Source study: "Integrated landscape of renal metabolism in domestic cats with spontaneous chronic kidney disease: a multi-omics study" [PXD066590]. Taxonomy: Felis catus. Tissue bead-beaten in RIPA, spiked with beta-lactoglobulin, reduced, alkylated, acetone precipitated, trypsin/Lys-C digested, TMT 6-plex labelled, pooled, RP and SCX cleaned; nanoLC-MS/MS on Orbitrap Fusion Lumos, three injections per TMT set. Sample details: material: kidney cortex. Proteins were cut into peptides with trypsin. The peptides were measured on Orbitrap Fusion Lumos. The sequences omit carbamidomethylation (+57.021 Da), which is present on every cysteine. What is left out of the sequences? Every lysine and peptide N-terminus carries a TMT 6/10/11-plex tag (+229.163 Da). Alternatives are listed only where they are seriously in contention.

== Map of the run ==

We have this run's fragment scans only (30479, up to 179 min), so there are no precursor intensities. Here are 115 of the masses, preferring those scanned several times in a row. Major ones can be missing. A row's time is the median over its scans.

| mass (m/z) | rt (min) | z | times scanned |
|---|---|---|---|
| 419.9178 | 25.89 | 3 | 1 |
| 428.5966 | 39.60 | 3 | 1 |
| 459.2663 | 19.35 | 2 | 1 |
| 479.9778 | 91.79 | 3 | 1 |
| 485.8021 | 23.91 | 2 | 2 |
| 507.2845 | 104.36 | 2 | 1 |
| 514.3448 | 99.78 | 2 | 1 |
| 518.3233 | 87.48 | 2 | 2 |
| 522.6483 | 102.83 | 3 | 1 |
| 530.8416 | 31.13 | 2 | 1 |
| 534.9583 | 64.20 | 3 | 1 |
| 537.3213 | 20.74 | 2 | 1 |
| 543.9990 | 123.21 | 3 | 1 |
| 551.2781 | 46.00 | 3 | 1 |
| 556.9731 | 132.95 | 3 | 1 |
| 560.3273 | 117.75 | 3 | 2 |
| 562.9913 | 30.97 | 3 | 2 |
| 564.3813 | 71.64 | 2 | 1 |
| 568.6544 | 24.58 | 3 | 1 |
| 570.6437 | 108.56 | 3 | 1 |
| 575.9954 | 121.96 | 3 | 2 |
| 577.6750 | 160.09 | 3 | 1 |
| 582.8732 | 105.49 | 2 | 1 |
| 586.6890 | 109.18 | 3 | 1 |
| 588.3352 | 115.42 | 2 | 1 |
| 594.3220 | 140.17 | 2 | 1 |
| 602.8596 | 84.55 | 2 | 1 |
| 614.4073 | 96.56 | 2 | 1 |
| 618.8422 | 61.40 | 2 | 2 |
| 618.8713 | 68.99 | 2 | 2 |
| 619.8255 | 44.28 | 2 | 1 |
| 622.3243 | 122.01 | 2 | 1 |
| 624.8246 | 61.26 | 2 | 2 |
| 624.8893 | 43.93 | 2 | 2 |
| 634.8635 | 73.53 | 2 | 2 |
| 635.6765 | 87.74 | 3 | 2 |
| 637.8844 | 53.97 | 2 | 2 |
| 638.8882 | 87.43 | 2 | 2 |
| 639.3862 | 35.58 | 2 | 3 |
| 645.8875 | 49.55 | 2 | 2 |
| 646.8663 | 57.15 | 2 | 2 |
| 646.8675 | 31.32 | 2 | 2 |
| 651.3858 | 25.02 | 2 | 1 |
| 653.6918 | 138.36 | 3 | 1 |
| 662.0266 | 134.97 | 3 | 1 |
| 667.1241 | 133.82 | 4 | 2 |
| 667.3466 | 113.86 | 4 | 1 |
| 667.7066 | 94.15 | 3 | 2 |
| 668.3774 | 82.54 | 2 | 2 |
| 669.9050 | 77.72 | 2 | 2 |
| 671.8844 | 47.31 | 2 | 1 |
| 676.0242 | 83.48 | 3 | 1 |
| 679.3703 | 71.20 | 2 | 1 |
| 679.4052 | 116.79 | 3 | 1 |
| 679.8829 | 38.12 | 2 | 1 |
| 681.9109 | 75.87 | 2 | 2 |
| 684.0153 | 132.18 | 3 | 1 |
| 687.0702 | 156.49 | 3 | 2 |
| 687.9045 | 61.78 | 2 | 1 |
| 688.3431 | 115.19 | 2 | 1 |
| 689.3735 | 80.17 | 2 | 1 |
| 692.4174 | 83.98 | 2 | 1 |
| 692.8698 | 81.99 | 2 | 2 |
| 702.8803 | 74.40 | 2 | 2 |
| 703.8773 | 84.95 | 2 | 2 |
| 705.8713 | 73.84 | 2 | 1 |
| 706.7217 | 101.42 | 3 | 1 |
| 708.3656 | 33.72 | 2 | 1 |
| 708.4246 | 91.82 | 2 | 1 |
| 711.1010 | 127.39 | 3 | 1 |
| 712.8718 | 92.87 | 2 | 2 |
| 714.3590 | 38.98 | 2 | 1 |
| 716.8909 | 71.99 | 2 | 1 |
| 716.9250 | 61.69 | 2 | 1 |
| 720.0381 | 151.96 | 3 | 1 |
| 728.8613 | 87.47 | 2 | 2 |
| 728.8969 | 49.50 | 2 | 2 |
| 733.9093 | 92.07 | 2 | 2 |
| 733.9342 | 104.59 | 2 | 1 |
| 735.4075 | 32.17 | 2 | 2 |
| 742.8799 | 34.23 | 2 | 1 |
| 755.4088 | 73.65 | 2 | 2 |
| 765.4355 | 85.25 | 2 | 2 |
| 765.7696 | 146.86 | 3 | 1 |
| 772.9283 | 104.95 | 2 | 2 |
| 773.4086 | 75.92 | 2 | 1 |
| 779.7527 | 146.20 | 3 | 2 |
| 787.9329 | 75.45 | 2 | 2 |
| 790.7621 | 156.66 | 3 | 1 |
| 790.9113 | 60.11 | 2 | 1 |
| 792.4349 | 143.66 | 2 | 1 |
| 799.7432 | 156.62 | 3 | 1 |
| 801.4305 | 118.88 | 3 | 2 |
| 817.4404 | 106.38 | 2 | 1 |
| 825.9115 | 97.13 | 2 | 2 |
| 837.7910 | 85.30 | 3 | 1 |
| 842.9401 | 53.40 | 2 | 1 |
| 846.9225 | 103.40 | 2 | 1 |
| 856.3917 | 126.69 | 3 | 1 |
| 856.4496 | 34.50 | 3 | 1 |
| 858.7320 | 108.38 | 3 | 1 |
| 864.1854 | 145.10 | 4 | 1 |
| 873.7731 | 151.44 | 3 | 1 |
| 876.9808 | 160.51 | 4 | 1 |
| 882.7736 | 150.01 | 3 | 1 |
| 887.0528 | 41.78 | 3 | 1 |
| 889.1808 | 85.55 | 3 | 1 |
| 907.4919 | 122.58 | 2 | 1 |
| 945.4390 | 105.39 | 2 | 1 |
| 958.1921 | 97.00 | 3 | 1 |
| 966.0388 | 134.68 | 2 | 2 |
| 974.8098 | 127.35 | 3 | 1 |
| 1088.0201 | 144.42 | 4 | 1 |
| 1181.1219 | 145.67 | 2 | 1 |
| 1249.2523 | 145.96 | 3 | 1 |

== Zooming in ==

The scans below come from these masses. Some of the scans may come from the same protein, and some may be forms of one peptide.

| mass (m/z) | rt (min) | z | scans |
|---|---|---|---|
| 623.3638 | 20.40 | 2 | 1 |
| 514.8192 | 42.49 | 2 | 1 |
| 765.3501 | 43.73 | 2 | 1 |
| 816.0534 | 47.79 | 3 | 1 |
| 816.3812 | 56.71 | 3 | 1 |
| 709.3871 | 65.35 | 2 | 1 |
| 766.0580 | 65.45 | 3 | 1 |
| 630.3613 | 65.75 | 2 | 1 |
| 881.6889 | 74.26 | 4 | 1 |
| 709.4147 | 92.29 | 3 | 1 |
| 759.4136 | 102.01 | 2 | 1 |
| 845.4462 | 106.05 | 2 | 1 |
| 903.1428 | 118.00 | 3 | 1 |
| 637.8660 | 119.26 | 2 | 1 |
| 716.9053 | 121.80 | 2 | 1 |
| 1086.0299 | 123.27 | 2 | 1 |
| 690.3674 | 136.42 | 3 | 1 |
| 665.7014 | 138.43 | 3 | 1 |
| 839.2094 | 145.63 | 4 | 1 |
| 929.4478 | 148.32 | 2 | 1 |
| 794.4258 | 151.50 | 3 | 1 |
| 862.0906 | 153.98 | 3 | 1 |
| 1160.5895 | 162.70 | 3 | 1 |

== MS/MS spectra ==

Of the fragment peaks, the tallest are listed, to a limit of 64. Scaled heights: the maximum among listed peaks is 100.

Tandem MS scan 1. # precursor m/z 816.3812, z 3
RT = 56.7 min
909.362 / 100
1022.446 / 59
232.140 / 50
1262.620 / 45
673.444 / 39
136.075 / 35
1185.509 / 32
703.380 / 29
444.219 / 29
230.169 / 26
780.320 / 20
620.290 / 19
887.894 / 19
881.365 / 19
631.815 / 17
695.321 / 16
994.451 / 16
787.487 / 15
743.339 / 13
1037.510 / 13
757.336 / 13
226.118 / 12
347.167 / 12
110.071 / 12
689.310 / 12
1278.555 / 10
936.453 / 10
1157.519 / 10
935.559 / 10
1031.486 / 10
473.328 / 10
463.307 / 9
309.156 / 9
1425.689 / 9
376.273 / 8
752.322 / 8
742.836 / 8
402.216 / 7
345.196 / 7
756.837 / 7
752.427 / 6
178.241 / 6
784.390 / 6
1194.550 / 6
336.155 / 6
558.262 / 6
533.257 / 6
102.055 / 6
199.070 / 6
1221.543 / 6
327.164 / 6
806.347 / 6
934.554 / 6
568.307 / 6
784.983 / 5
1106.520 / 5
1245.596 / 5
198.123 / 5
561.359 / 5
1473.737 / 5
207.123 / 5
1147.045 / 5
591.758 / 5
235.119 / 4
Leading candidate: DMGSCEIYPQTIQHNPN(deam)GR, very high
Labelled peaks: 232.140 y(2), 347.167 y(3), 444.219 y(4), 558.262 y(5), 695.321 y(6), 1037.510 y(9), 1262.620 y(11), 631.815 y(11)++, 1425.689 y(12), 345.196 b(1), 533.257 b(3), 620.290 b(4), 780.320 b(5), 909.362 b(6), 1022.446 b(7), 1185.509 b(8), 806.347 y(7)-NH3, 1245.596 y(11)-NH3, 752.322 a(5), 881.365 a(6), 994.451 a(7), 1157.519 a(8), 198.123 internal-PQ-CO, 226.118 internal-PQ, 309.156 internal-PQT-H2O, 327.164 internal-PQT, 568.307 internal-PQTIQ, 102.055 Imm-E, 110.071 Imm-H, 136.075 Imm-Y, 230.169 intact tag

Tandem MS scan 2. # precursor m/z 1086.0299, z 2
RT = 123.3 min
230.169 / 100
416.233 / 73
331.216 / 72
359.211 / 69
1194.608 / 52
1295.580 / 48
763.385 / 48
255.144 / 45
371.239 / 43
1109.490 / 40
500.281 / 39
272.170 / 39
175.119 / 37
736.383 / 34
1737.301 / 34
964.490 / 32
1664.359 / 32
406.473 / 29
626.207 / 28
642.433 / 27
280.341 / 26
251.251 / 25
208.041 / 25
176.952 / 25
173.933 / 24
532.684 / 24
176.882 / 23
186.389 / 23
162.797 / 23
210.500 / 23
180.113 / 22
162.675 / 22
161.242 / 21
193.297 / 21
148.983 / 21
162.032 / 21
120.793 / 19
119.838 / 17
Leading candidate: EGPYSISVMYGEEEVPR, very high
Labelled peaks: 175.119 y(1), 272.170 y(2), 371.239 y(3), 500.281 y(4), 1109.490 y(9), 1295.580 y(11), 359.211 b(1), 416.233 b(2), 763.385 b(5), 255.144 y(2)-NH3, 331.216 a(1), 230.169 intact tag

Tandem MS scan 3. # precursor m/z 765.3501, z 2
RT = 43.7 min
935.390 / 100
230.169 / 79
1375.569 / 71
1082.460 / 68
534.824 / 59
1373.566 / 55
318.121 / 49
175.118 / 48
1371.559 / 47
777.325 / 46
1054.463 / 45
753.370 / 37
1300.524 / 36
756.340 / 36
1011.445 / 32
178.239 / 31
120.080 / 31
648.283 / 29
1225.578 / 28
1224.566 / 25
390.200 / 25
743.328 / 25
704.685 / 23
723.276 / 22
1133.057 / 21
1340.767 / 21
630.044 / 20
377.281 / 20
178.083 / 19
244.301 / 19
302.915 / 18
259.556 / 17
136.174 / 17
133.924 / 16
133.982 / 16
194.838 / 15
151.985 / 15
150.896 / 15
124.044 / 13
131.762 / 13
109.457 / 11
Leading candidate: CEEETGFICR, very high
Labelled peaks: 175.118 y(1), 753.370 y(6), 1011.445 y(8), 390.200 b(1), 648.283 b(3), 777.325 b(4), 935.390 b(6), 1082.460 b(7), 318.121 y(2)-NH3, 1054.463 a(7), 756.340 p-H2O++, 120.080 Imm-F, 230.169 intact tag

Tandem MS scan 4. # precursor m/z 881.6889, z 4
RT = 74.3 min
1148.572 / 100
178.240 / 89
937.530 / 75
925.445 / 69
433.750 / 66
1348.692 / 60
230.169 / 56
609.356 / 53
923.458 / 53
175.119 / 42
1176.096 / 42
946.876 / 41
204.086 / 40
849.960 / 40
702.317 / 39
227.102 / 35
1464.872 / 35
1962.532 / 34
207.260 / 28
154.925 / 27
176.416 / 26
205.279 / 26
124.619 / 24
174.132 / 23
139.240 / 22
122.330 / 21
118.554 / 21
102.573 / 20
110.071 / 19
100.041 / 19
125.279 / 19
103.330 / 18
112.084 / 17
Leading candidate: LEHLSGAPEPDGLEPSGPEPHPGAPPPQEAER, low
Labelled peaks: 175.119 y(1), 923.458 y(8), 1148.572 y(11), 925.445 y(18)++, 609.356 b(3), 433.750 b(6)++, 937.530 b(7), 110.071 Imm-H, 230.169 intact tag

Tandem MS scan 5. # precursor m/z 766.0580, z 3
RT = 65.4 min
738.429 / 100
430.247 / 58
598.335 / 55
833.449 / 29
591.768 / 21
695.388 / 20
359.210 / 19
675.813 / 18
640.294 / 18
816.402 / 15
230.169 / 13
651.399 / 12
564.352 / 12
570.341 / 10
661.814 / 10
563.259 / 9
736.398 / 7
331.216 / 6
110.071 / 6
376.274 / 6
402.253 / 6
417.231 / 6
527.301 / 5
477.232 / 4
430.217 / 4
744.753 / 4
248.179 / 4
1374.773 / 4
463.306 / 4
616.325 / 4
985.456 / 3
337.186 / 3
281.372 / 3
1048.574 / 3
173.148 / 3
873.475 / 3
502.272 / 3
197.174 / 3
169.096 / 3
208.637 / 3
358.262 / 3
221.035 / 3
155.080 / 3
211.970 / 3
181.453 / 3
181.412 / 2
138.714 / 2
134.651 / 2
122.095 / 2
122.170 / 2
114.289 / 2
Leading candidate: AWEAEHGDGPALPGDTSK, very high
Labelled peaks: 376.274 y(1), 463.306 y(2), 564.352 y(3), 736.398 y(5), 833.449 y(6), 417.231 y(6)++, 616.325 b(3), 816.402 b(5), 477.232 b(6)++, 563.259 b(8)++, 591.768 b(9)++, 640.294 b(10)++, 675.813 b(11)++, 358.262 y(1)-H2O, 110.071 Imm-H, 230.169 intact tag

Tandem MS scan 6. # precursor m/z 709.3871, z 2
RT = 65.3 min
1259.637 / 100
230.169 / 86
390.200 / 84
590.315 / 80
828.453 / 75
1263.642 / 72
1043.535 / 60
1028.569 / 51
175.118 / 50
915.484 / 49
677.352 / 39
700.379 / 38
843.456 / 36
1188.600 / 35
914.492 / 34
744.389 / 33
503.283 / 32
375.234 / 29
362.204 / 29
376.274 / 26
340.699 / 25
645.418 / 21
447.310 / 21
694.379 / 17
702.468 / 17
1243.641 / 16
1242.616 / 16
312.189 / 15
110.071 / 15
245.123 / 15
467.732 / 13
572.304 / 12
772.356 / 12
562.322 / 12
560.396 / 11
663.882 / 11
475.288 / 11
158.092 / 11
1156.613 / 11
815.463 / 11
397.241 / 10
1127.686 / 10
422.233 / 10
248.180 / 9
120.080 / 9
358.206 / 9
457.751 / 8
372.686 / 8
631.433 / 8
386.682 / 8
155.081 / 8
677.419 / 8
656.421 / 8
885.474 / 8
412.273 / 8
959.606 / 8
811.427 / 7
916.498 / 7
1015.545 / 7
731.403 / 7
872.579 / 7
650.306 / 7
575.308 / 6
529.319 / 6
Leading candidate: CLSPGVAELSR, very high
Labelled peaks: 175.118 y(1), 375.234 y(3), 575.308 y(5), 731.403 y(7), 828.453 y(8), 915.484 y(9), 1028.569 y(10), 390.200 b(1), 503.283 b(2), 590.315 b(3), 744.389 b(5), 843.456 b(6), 914.492 b(7), 1043.535 b(8), 1156.613 b(9), 1243.641 b(10), 158.092 y(1)-NH3, 245.123 y(2)-NH3, 358.206 y(3)-NH3, 811.427 y(8)-NH3, 572.304 b(3)-H2O, 362.204 a(1), 475.288 a(2), 562.322 a(3), 815.463 a(6), 1015.545 a(8), 700.379 p-H2O++, 155.081 internal-PG, 230.169 intact tag

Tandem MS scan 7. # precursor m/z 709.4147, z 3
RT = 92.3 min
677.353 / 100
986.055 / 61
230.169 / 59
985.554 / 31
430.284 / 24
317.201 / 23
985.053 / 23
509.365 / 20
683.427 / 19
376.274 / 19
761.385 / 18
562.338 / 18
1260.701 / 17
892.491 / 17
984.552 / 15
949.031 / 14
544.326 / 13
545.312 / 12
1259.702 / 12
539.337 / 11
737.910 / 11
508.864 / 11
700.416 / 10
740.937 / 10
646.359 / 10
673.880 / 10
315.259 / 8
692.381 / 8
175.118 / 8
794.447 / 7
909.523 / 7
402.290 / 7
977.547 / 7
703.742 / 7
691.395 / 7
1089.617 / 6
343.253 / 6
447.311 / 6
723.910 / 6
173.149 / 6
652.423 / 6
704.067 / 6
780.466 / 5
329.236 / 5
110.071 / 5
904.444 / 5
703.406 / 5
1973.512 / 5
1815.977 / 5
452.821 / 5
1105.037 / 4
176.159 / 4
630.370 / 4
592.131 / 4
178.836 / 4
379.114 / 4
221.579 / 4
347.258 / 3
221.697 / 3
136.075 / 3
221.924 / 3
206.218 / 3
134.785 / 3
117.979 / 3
Leading candidate: LTSDDVKEQIYK, very high
Labelled peaks: 376.274 y(1), 539.337 y(2), 652.423 y(3), 909.523 y(5), 683.427 y(7)++, 740.937 y(8)++, 892.491 y(11)++, 343.253 b(1), 646.359 b(4), 761.385 b(5), 673.880 b(8)++, 737.910 b(9)++, 794.447 b(10)++, 315.259 a(1), 703.406 p-H2O+++, 703.742 p-NH3+++, 136.075 Imm-Y, 230.169 intact tag

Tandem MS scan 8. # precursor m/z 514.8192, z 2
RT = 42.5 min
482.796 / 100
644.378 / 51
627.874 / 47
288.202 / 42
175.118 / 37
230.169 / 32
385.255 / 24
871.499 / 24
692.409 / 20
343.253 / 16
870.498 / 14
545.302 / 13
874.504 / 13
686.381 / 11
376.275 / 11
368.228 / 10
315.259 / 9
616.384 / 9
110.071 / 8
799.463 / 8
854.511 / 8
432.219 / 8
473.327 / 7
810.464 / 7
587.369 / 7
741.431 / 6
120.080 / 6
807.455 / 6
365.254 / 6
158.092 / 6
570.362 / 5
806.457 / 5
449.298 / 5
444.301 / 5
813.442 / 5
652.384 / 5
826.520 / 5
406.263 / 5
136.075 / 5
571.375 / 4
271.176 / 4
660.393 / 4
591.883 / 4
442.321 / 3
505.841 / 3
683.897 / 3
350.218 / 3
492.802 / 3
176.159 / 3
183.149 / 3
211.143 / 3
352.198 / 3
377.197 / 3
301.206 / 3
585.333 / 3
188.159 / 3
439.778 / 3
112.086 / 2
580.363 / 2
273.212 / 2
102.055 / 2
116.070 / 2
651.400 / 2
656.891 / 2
Leading candidate: LTAEPLR, high
Labelled peaks: 175.118 y(1), 288.202 y(2), 385.255 y(3), 585.333 y(5), 686.381 y(6), 343.253 b(1), 444.301 b(2), 644.378 b(4), 741.431 b(5), 854.511 b(6), 158.092 y(1)-NH3, 271.176 y(2)-NH3, 368.228 y(3)-NH3, 315.259 a(1), 616.384 a(4), 826.520 a(6), 102.055 Imm-E, 112.086 Imm-R-NH3, 230.169 intact tag

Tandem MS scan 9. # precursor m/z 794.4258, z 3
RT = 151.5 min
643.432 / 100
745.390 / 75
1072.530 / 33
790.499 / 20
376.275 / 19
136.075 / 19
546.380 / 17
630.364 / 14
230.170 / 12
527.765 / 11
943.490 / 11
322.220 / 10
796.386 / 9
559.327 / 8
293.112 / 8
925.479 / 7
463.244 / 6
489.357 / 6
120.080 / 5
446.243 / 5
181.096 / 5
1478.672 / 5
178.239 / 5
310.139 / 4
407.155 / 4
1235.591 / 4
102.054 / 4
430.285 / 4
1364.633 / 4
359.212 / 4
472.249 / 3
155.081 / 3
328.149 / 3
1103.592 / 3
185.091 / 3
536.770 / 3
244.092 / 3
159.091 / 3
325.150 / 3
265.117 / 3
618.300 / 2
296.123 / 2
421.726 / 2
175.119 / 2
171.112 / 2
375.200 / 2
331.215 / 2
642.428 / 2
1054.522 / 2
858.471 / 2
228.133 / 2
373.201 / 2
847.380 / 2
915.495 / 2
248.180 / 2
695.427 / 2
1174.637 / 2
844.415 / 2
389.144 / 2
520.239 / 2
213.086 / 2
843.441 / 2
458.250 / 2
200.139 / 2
Leading candidate: ESLADPTEYENLFPGLK, very high
Labelled peaks: 376.275 y(1), 489.357 y(2), 546.380 y(3), 643.432 y(4), 322.220 y(4)++, 790.499 y(5), 359.212 b(1), 446.243 b(2), 559.327 b(3), 630.364 b(4), 745.390 b(5), 943.490 b(7), 1072.530 b(8), 1235.591 b(9), 1364.633 b(10), 1478.672 b(11), 925.479 b(7)-H2O, 1054.522 b(8)-H2O, 331.215 a(1), 915.495 a(7), 155.081 internal-PG, 171.112 internal-GL, 185.091 internal-DP-CO, 200.139 internal-NL-CO, 213.086 internal-DP, 228.133 internal-NL, 244.092 internal-EN, 265.117 internal-EY-CO, 293.112 internal-EY, 310.139 internal-PTE-H2O, 328.149 internal-PTE, 375.200 internal-NLF, 389.144 internal-YEN-H2O, 407.155 internal-YEN, 520.239 internal-YENL, 102.054 Imm-E, 120.080 Imm-F, 136.075 Imm-Y, 230.170 intact tag

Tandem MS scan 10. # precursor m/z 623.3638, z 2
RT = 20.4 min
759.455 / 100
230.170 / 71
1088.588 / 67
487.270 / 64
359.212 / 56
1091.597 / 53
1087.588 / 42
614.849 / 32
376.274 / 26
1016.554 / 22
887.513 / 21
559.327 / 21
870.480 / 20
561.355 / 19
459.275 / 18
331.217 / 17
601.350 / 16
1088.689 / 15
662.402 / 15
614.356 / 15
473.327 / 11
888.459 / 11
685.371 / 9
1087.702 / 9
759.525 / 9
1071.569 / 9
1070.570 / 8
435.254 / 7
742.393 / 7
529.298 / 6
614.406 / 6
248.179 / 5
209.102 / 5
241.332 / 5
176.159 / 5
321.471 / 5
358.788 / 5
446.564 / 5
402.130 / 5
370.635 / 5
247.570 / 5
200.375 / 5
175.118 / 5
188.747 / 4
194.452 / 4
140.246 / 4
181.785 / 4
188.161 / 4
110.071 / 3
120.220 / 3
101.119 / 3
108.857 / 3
Leading candidate: EQPTGQK, very high
Labelled peaks: 376.274 y(1), 561.355 y(3), 662.402 y(4), 759.455 y(5), 887.513 y(6), 359.212 b(1), 487.270 b(2), 685.371 b(4), 742.393 b(5), 870.480 y(6)-NH3, 435.254 y(6)-H2O++, 331.217 a(1), 459.275 a(2), 614.356 p-H2O++, 614.849 p-NH3++, 230.170 intact tag

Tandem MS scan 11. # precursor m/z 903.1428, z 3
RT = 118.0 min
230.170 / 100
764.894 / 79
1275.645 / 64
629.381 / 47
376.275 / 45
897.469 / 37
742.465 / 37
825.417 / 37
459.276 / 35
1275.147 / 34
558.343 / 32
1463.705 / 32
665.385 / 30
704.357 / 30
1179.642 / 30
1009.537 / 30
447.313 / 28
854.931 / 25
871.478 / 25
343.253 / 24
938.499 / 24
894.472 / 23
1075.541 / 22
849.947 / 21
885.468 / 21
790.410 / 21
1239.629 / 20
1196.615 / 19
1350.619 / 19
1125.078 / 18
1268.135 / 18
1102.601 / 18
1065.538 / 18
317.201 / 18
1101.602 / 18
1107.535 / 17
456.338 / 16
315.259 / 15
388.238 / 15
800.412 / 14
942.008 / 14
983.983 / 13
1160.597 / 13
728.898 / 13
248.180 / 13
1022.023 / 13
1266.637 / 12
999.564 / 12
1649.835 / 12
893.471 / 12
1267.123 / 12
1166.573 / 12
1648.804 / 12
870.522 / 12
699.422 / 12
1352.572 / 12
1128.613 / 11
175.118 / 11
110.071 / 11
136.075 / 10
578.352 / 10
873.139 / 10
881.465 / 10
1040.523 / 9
Leading candidate: SAAVALQEEREDAVALCSMAK, very high
Labelled peaks: 376.275 y(1), 447.313 y(2), 578.352 y(3), 665.385 y(4), 825.417 y(5), 938.499 y(6), 1009.537 y(7), 1179.642 y(9), 790.410 y(12)++, 854.931 y(13)++, 1075.541 y(17)++, 1125.078 y(18)++, 1160.597 y(19)++, 317.201 b(1), 388.238 b(2), 459.276 b(3), 558.343 b(4), 629.381 b(5), 742.465 b(6), 870.522 b(7), 999.564 b(8), 1128.613 b(9), 764.894 b(12)++, 800.412 b(13)++, 849.947 b(14)++, 885.468 b(15)++, 942.008 b(16)++, 1022.023 b(17)++, 1065.538 b(18)++, 1166.573 b(20)++, 897.469 p-NH3+++, 230.170 intact tag

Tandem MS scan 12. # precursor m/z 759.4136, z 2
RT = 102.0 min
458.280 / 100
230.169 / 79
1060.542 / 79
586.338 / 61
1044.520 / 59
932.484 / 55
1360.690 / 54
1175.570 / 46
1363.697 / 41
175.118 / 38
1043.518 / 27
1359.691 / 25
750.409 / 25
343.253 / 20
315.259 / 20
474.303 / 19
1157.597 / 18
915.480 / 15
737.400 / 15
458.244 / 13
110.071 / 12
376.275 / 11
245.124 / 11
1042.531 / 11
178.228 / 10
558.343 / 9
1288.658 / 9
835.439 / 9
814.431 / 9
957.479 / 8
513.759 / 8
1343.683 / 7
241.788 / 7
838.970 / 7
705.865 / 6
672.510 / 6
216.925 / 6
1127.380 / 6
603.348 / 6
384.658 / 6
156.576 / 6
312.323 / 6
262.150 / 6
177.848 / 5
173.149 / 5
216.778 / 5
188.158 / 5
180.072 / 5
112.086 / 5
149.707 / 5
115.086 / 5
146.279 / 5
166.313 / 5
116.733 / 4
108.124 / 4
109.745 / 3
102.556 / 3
Leading candidate: LDQPMTEIVSR, very high
Labelled peaks: 175.118 y(1), 262.150 y(2), 474.303 y(4), 603.348 y(5), 835.439 y(7), 932.484 y(8), 1060.542 y(9), 1175.570 y(10), 343.253 b(1), 458.280 b(2), 586.338 b(3), 814.431 b(5), 915.480 b(6), 1044.520 b(7), 1157.597 b(8), 245.124 y(2)-NH3, 1042.531 y(9)-H2O, 1043.518 y(9)-NH3, 315.259 a(1), 558.343 a(3), 750.409 p-H2O++, 112.086 Imm-R-NH3, 230.169 intact tag

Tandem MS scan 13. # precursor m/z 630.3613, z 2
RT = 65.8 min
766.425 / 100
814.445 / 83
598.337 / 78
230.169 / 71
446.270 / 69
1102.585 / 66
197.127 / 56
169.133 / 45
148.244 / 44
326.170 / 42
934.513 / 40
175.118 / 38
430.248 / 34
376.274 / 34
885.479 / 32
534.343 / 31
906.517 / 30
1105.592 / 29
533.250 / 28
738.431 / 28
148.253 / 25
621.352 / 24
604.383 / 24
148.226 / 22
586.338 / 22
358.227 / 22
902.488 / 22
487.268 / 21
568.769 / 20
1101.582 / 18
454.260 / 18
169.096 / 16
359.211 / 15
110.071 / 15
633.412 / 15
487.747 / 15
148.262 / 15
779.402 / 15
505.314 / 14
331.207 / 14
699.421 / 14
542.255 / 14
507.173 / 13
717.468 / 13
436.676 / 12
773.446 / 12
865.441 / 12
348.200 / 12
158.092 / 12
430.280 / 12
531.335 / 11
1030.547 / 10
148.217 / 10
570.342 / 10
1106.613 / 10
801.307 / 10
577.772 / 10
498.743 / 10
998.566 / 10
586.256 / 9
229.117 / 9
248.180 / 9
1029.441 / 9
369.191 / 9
Leading candidate: QEVIDAISR, very high
Labelled peaks: 175.118 y(1), 446.270 y(4), 773.446 y(7), 902.488 y(8), 358.227 b(1), 487.268 b(2), 586.338 b(3), 699.421 b(4), 814.445 b(5), 885.479 b(6), 998.566 b(7), 158.092 y(1)-NH3, 621.352 p-H2O++, 230.169 intact tag

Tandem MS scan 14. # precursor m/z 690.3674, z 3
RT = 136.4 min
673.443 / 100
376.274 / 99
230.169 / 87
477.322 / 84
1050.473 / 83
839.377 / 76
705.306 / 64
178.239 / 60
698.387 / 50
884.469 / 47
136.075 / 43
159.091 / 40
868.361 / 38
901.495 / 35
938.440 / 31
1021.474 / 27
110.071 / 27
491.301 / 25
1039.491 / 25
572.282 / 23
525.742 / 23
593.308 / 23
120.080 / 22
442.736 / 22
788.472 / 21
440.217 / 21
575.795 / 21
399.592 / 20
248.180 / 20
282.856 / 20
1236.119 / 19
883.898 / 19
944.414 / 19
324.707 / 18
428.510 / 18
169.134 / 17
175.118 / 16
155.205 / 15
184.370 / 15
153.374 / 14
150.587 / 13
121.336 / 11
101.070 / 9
Leading candidate: FSEMDVTLEDPVTK, very high
Labelled peaks: 376.274 y(1), 477.322 y(2), 673.443 y(4), 788.472 y(5), 593.308 b(3), 839.377 b(5), 938.440 b(6), 1039.491 b(7), 1021.474 b(7)-H2O, 120.080 Imm-F, 230.169 intact tag

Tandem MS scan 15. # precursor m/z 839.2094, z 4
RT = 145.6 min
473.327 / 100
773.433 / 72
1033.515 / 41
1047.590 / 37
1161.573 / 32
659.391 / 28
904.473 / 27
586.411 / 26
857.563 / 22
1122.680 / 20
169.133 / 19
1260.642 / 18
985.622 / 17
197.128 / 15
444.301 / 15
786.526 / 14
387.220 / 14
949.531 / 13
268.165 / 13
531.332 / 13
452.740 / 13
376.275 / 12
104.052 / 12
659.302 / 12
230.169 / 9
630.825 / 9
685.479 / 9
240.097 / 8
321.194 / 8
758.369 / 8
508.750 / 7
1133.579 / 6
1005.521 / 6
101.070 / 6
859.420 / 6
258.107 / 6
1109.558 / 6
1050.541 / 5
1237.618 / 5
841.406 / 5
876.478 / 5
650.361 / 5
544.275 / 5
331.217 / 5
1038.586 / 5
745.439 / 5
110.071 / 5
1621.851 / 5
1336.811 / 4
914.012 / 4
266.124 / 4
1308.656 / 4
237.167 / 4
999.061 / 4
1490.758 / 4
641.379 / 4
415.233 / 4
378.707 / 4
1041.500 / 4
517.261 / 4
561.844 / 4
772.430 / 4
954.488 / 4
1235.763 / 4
Leading candidate: TLSQNMEQVPVAFEDVTLHQATVLPK, moderate
Labelled peaks: 376.275 y(1), 473.327 y(2), 237.167 y(2)++, 586.411 y(3), 685.479 y(4), 786.526 y(5), 857.563 y(6), 985.622 y(7), 1122.680 y(8), 561.844 y(8)++, 1235.763 y(9), 1336.811 y(10), 914.012 y(14)++, 949.531 y(15)++, 999.061 y(16)++, 1047.590 y(17)++, 331.217 b(1), 444.301 b(2), 531.332 b(3), 659.391 b(4), 773.433 b(5), 904.473 b(6), 1033.515 b(7), 1161.573 b(8), 1260.642 b(9), 1038.586 y(17)-H2O++, 641.379 b(4)-H2O, 745.439 a(5), 876.478 a(6), 1005.521 a(7), 1133.579 a(8), 169.133 internal-VP-CO, 197.128 internal-VP, 240.097 internal-EQ-H2O, 258.107 internal-EQ, 266.124 internal-HQ, 268.165 internal-PVA, 415.233 internal-PVAF, 544.275 internal-PVAFE, 659.302 internal-PVAFED, 101.070 Imm-Q, 104.052 Imm-M, 110.071 Imm-H, 230.169 intact tag

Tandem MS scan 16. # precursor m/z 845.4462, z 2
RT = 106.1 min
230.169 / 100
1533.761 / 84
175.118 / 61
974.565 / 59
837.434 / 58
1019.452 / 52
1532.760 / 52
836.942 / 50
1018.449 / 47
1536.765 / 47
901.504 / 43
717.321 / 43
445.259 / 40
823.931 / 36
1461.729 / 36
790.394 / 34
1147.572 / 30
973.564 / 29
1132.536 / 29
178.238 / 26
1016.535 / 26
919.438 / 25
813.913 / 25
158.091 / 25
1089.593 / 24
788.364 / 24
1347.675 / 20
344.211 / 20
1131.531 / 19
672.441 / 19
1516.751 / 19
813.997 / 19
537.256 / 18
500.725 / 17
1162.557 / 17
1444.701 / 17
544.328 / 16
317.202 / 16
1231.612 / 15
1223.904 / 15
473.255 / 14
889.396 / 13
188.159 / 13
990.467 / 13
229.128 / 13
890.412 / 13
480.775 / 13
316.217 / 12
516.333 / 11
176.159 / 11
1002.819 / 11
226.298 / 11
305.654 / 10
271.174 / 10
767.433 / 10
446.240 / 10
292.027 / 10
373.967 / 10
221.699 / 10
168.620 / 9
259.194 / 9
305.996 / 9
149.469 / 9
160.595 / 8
Leading candidate: NEEDATELVTLAR, very high
Labelled peaks: 175.118 y(1), 672.441 y(6), 973.564 y(9), 344.211 b(1), 473.255 b(2), 717.321 b(4), 788.364 b(5), 1018.449 b(7), 1131.531 b(8), 158.091 y(1)-NH3, 229.128 y(2)-NH3, 316.217 a(1), 445.259 a(2), 230.169 intact tag, 1019.452 b(7) isotope

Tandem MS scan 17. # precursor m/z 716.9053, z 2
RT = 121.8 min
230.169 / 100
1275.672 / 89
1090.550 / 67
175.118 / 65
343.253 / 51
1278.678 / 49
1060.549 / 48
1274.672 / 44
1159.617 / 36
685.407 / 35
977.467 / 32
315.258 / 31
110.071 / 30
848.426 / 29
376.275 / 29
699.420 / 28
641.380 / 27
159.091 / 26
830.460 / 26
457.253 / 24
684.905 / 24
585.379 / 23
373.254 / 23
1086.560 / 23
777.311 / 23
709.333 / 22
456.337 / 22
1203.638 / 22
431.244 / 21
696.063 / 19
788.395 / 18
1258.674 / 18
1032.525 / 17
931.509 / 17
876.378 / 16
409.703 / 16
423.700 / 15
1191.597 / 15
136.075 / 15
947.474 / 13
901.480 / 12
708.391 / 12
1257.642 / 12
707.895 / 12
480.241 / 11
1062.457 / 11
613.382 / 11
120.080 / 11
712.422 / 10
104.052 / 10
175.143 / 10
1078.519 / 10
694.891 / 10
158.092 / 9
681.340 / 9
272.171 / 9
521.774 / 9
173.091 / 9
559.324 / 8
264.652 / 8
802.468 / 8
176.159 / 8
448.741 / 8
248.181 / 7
Leading candidate: LLENMTEVVR, very high
Labelled peaks: 175.118 y(1), 373.254 y(3), 848.426 y(7), 977.467 y(8), 1090.550 y(9), 343.253 b(1), 456.337 b(2), 585.379 b(3), 699.420 b(4), 830.460 b(5), 931.509 b(6), 1060.549 b(7), 1159.617 b(8), 1258.674 b(9), 158.092 y(1)-NH3, 315.258 a(1), 802.468 a(5), 707.895 p-H2O++, 708.391 p-NH3++, 104.052 Imm-M, 230.169 intact tag

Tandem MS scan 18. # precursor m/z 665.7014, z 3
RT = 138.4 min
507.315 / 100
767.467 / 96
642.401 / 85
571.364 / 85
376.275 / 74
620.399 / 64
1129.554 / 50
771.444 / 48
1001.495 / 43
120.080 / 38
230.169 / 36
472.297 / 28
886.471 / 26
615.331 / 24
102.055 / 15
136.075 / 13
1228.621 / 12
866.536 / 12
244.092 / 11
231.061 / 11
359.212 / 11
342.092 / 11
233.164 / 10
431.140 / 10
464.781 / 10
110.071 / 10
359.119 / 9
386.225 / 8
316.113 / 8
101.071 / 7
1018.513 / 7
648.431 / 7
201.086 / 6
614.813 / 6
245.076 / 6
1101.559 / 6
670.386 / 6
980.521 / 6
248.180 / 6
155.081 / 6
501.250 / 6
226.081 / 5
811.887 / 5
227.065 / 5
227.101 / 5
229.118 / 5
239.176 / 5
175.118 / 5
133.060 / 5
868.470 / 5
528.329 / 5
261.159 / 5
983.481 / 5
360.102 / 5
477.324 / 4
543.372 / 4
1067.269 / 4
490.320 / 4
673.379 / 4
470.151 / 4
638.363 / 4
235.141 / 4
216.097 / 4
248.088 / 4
Leading candidate: EIVAEDDQVFLMK, very high
Labelled peaks: 376.275 y(1), 507.315 y(2), 620.399 y(3), 767.467 y(4), 866.536 y(5), 359.212 b(1), 472.297 b(2), 571.364 b(3), 642.401 b(4), 771.444 b(5), 886.471 b(6), 1001.495 b(7), 1129.554 b(8), 1228.621 b(9), 983.481 b(7)-H2O, 543.372 a(3), 1101.559 a(8), 201.086 internal-AE, 216.097 internal-DQ-CO, 227.065 internal-ED-H2O, 231.061 internal-DD, 233.164 internal-FL-CO, 244.092 internal-DQ, 245.076 internal-ED, 261.159 internal-FL, 316.113 internal-AED, 342.092 internal-EDD-H2O, 359.119 internal-DDQ, 360.102 internal-EDD, 431.140 internal-AEDD, 101.071 Imm-Q, 102.055 Imm-E, 120.080 Imm-F, 230.169 intact tag

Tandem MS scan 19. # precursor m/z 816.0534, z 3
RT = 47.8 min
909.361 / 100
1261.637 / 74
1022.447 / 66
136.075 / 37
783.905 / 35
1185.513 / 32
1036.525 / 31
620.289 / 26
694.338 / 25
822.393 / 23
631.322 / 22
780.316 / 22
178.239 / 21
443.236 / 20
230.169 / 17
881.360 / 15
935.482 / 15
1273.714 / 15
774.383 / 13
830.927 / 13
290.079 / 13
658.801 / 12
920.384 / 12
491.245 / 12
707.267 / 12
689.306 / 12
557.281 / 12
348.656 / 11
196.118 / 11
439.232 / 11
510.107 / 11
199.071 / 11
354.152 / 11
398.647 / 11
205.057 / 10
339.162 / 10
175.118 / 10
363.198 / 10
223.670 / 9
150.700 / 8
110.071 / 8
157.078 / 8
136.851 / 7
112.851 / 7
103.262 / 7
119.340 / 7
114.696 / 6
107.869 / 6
Compared with scan 1, the neutral mass is about 0.98 Da lighter. Shared peaks include that scan's b(4), b(5), b(6), b(7) and b(8). Shifted by that mass: that scan's y(4) to 443.236, y(5) to 557.281, y(6) to 694.338, y(9) to 1036.525, y(11) to 1261.637.
Leading candidate: DMGSCEIYPQTIQHNPNGR, very high
Labelled peaks: 175.118 y(1), 443.236 y(4), 557.281 y(5), 694.338 y(6), 822.393 y(7), 935.482 y(8), 1036.525 y(9), 1261.637 y(11), 631.322 y(11)++, 620.289 b(4), 780.316 b(5), 909.361 b(6), 1022.447 b(7), 1185.513 b(8), 339.162 y(6)-NH3++, 290.079 internal-CE, 110.071 Imm-H, 136.075 Imm-Y, 230.169 intact tag

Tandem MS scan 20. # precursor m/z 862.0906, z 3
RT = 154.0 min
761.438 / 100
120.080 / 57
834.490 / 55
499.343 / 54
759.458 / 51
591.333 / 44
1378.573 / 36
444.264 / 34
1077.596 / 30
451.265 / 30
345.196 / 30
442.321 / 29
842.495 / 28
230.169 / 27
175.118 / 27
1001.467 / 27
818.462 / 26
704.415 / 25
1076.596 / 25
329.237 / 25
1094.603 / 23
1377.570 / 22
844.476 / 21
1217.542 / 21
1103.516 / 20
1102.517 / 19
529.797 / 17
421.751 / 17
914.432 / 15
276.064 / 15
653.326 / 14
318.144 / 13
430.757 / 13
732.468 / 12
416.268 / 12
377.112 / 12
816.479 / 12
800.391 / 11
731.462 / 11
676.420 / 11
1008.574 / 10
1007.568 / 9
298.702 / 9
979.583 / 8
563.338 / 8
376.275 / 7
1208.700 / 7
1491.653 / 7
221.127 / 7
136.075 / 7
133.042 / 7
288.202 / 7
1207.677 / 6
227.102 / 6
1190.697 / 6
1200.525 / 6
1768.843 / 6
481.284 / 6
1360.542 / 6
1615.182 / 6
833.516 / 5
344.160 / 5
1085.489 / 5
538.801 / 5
Leading candidate: VLGPYTFSICDTSNFSDYIR, very high
Labelled peaks: 175.118 y(1), 288.202 y(2), 451.265 y(3), 653.326 y(5), 800.391 y(6), 914.432 y(7), 1001.467 y(8), 1102.517 y(9), 1217.542 y(10), 1377.570 y(11), 329.237 b(1), 442.321 b(2), 499.343 b(3), 759.458 b(5), 1007.568 b(7), 1094.603 b(8), 1085.489 y(9)-NH3, 1360.542 y(11)-NH3, 842.495 b(6)-H2O, 1076.596 b(8)-H2O, 731.462 a(5), 979.583 a(7), 276.064 internal-CD, 318.144 internal-GPY, 377.112 internal-CDT, 120.080 Imm-F, 133.042 Imm-C(cam), 136.075 Imm-Y, 230.169 intact tag, 1008.574 b(7) isotope, 1077.596 b(8)-H2O isotope, 1103.516 y(9) isotope, 1378.573 y(11) isotope

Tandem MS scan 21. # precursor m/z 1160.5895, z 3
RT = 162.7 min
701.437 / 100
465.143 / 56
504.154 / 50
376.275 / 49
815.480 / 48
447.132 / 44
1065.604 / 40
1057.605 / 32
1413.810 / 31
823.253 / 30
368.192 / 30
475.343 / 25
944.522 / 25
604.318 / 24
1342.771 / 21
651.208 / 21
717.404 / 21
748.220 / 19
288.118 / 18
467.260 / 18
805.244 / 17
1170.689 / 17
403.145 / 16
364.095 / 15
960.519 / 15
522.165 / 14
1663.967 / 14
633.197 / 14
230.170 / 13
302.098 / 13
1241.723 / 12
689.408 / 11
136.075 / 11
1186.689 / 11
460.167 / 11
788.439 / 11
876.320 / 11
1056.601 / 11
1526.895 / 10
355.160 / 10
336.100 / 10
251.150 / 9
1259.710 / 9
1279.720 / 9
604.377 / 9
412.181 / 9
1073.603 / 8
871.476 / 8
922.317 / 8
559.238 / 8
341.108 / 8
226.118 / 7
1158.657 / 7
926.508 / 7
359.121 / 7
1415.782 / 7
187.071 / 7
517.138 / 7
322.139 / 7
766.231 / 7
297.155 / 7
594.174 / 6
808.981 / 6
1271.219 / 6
Leading candidate: no reliable match

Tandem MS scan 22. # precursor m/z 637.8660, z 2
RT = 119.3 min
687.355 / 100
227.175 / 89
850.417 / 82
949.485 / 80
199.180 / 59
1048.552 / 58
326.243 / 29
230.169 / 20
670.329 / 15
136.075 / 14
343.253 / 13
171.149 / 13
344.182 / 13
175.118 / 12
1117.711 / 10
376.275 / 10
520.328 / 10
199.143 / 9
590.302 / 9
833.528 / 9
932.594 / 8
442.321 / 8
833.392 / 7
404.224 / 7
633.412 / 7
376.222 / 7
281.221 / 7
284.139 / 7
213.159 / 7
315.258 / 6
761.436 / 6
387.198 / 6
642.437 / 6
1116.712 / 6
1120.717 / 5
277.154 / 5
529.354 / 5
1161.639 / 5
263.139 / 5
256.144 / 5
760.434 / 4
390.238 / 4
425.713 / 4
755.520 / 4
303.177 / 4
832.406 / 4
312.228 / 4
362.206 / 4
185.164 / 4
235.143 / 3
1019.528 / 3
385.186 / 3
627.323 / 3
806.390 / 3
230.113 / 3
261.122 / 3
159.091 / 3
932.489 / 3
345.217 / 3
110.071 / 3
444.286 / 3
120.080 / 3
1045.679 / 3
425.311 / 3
Leading candidate: LGELQTTAGR, low
Labelled peaks: 175.118 y(1), 303.177 y(3), 404.224 y(4), 343.253 b(1), 387.198 y(4)-NH3, 315.258 a(1), 230.169 intact tag

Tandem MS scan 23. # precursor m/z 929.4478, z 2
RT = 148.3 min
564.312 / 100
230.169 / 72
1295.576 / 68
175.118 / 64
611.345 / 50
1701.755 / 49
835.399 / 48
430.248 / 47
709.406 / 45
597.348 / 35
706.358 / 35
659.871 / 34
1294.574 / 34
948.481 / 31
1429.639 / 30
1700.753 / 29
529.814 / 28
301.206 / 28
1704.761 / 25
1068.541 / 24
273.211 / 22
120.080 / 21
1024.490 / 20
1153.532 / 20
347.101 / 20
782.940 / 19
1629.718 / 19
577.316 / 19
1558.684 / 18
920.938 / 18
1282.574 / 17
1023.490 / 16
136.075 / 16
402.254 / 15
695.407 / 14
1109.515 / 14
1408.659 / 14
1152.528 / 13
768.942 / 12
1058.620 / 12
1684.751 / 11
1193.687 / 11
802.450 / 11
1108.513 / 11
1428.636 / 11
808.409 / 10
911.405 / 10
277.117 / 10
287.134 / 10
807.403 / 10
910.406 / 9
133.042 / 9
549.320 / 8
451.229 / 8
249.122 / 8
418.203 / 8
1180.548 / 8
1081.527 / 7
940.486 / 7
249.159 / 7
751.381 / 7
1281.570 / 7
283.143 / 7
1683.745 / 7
Leading candidate: AEFEELCADLFER, very high
Labelled peaks: 175.118 y(1), 451.229 y(3), 564.312 y(4), 910.406 y(7), 1023.490 y(8), 1152.528 y(9), 1281.570 y(10), 1428.636 y(11), 301.206 b(1), 430.248 b(2), 577.316 b(3), 706.358 b(4), 835.399 b(5), 948.481 b(6), 1108.513 b(7), 1294.574 b(9), 287.134 y(2)-NH3, 273.211 a(1), 402.254 a(2), 549.320 a(3), 807.403 a(5), 920.938 p-NH3++, 249.122 internal-EF-CO, 277.117 internal-EF, 347.101 internal-CAD, 120.080 Imm-F, 133.042 Imm-C(cam), 230.169 intact tag, 911.405 y(7) isotope, 1024.490 y(8) isotope, 1109.515 b(7) isotope

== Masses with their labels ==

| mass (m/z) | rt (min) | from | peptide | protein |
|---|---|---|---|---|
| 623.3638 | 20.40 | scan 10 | EQPTGQK | HYOU1 |
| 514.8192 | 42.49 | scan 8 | LTAEPLR | ERAP1 |
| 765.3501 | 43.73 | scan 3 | CEEETGFICR | PLG |
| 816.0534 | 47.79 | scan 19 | DMGSCEIYPQTIQHNPNGR | COPB2 |
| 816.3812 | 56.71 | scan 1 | DMGSCEIYPQTIQHNPN(deam)GR | COPB2 |
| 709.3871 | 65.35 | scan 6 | CLSPGVAELSR | SLC22A1 |
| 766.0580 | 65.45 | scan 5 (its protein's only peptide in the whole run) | AWEAEHGDGPALPGDTSK | PLIN5 (rests on one peptide) |
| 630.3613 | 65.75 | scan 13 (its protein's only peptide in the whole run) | QEVIDAISR | FTCD (rests on one peptide) |
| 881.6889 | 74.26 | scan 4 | LEHLSGAPEPDGLEPSGPEPHPGAPPPQEAER (uncertain) | PDXDC1, if the peptide is right |
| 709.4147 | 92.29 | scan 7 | LTSDDVKEQIYK | RPS13 |
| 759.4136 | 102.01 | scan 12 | LDQPMTEIVSR | UBA1 |
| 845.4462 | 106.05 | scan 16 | NEEDATELVTLAR | UBA1 |
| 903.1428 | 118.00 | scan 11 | SAAVALQEEREDAVALCSMAK | ACAD8 |
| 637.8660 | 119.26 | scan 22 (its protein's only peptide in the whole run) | LGELQTTAGR (only a guess) | KRT3 (or a close relative), if the peptide is right (rests on one peptide) |
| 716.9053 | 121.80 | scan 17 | LLENMTEVVR | PDXDC1 |
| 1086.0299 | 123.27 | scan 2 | EGPYSISVMYGEEEVPR | FLNA |
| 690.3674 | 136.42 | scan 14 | FSEMDVTLEDPVTK | ATP6V0A4 |
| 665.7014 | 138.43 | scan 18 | EIVAEDDQVFLMK | DYNC1LI1 |
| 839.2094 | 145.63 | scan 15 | TLSQNMEQVPVAFEDVTLHQATVLPK (uncertain) | - |
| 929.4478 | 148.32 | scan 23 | AEFEELCADLFER | HYOU1 |
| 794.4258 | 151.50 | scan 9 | ESLADPTEYENLFPGLK | COPB2 |
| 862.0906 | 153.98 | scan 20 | VLGPYTFSICDTSNFSDYIR | UBA1 |
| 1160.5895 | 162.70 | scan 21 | unknown | - |

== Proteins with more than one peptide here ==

- Scans 1, 9 and 19: 2 peptides of Coatomer subunit beta' (COPB2, A0ABI7XSD1). These scans cover residues 347-365 and 786-802 of its 905 residues.
- Scans 10 and 23: 2 peptides of Hypoxia up-regulated protein 1 (HYOU1, A0ABI7ZPE1). These scans cover residues 346-358 and 986-992 of its 1000 residues.
- Scans 12, 16 and 20: 3 peptides of Ubiquitin-like modifier-activating enzyme 1 (UBA1, A0ABI7WAR7). These scans cover residues 283-302, 365-377 and 1025-1035 of its 1072 residues.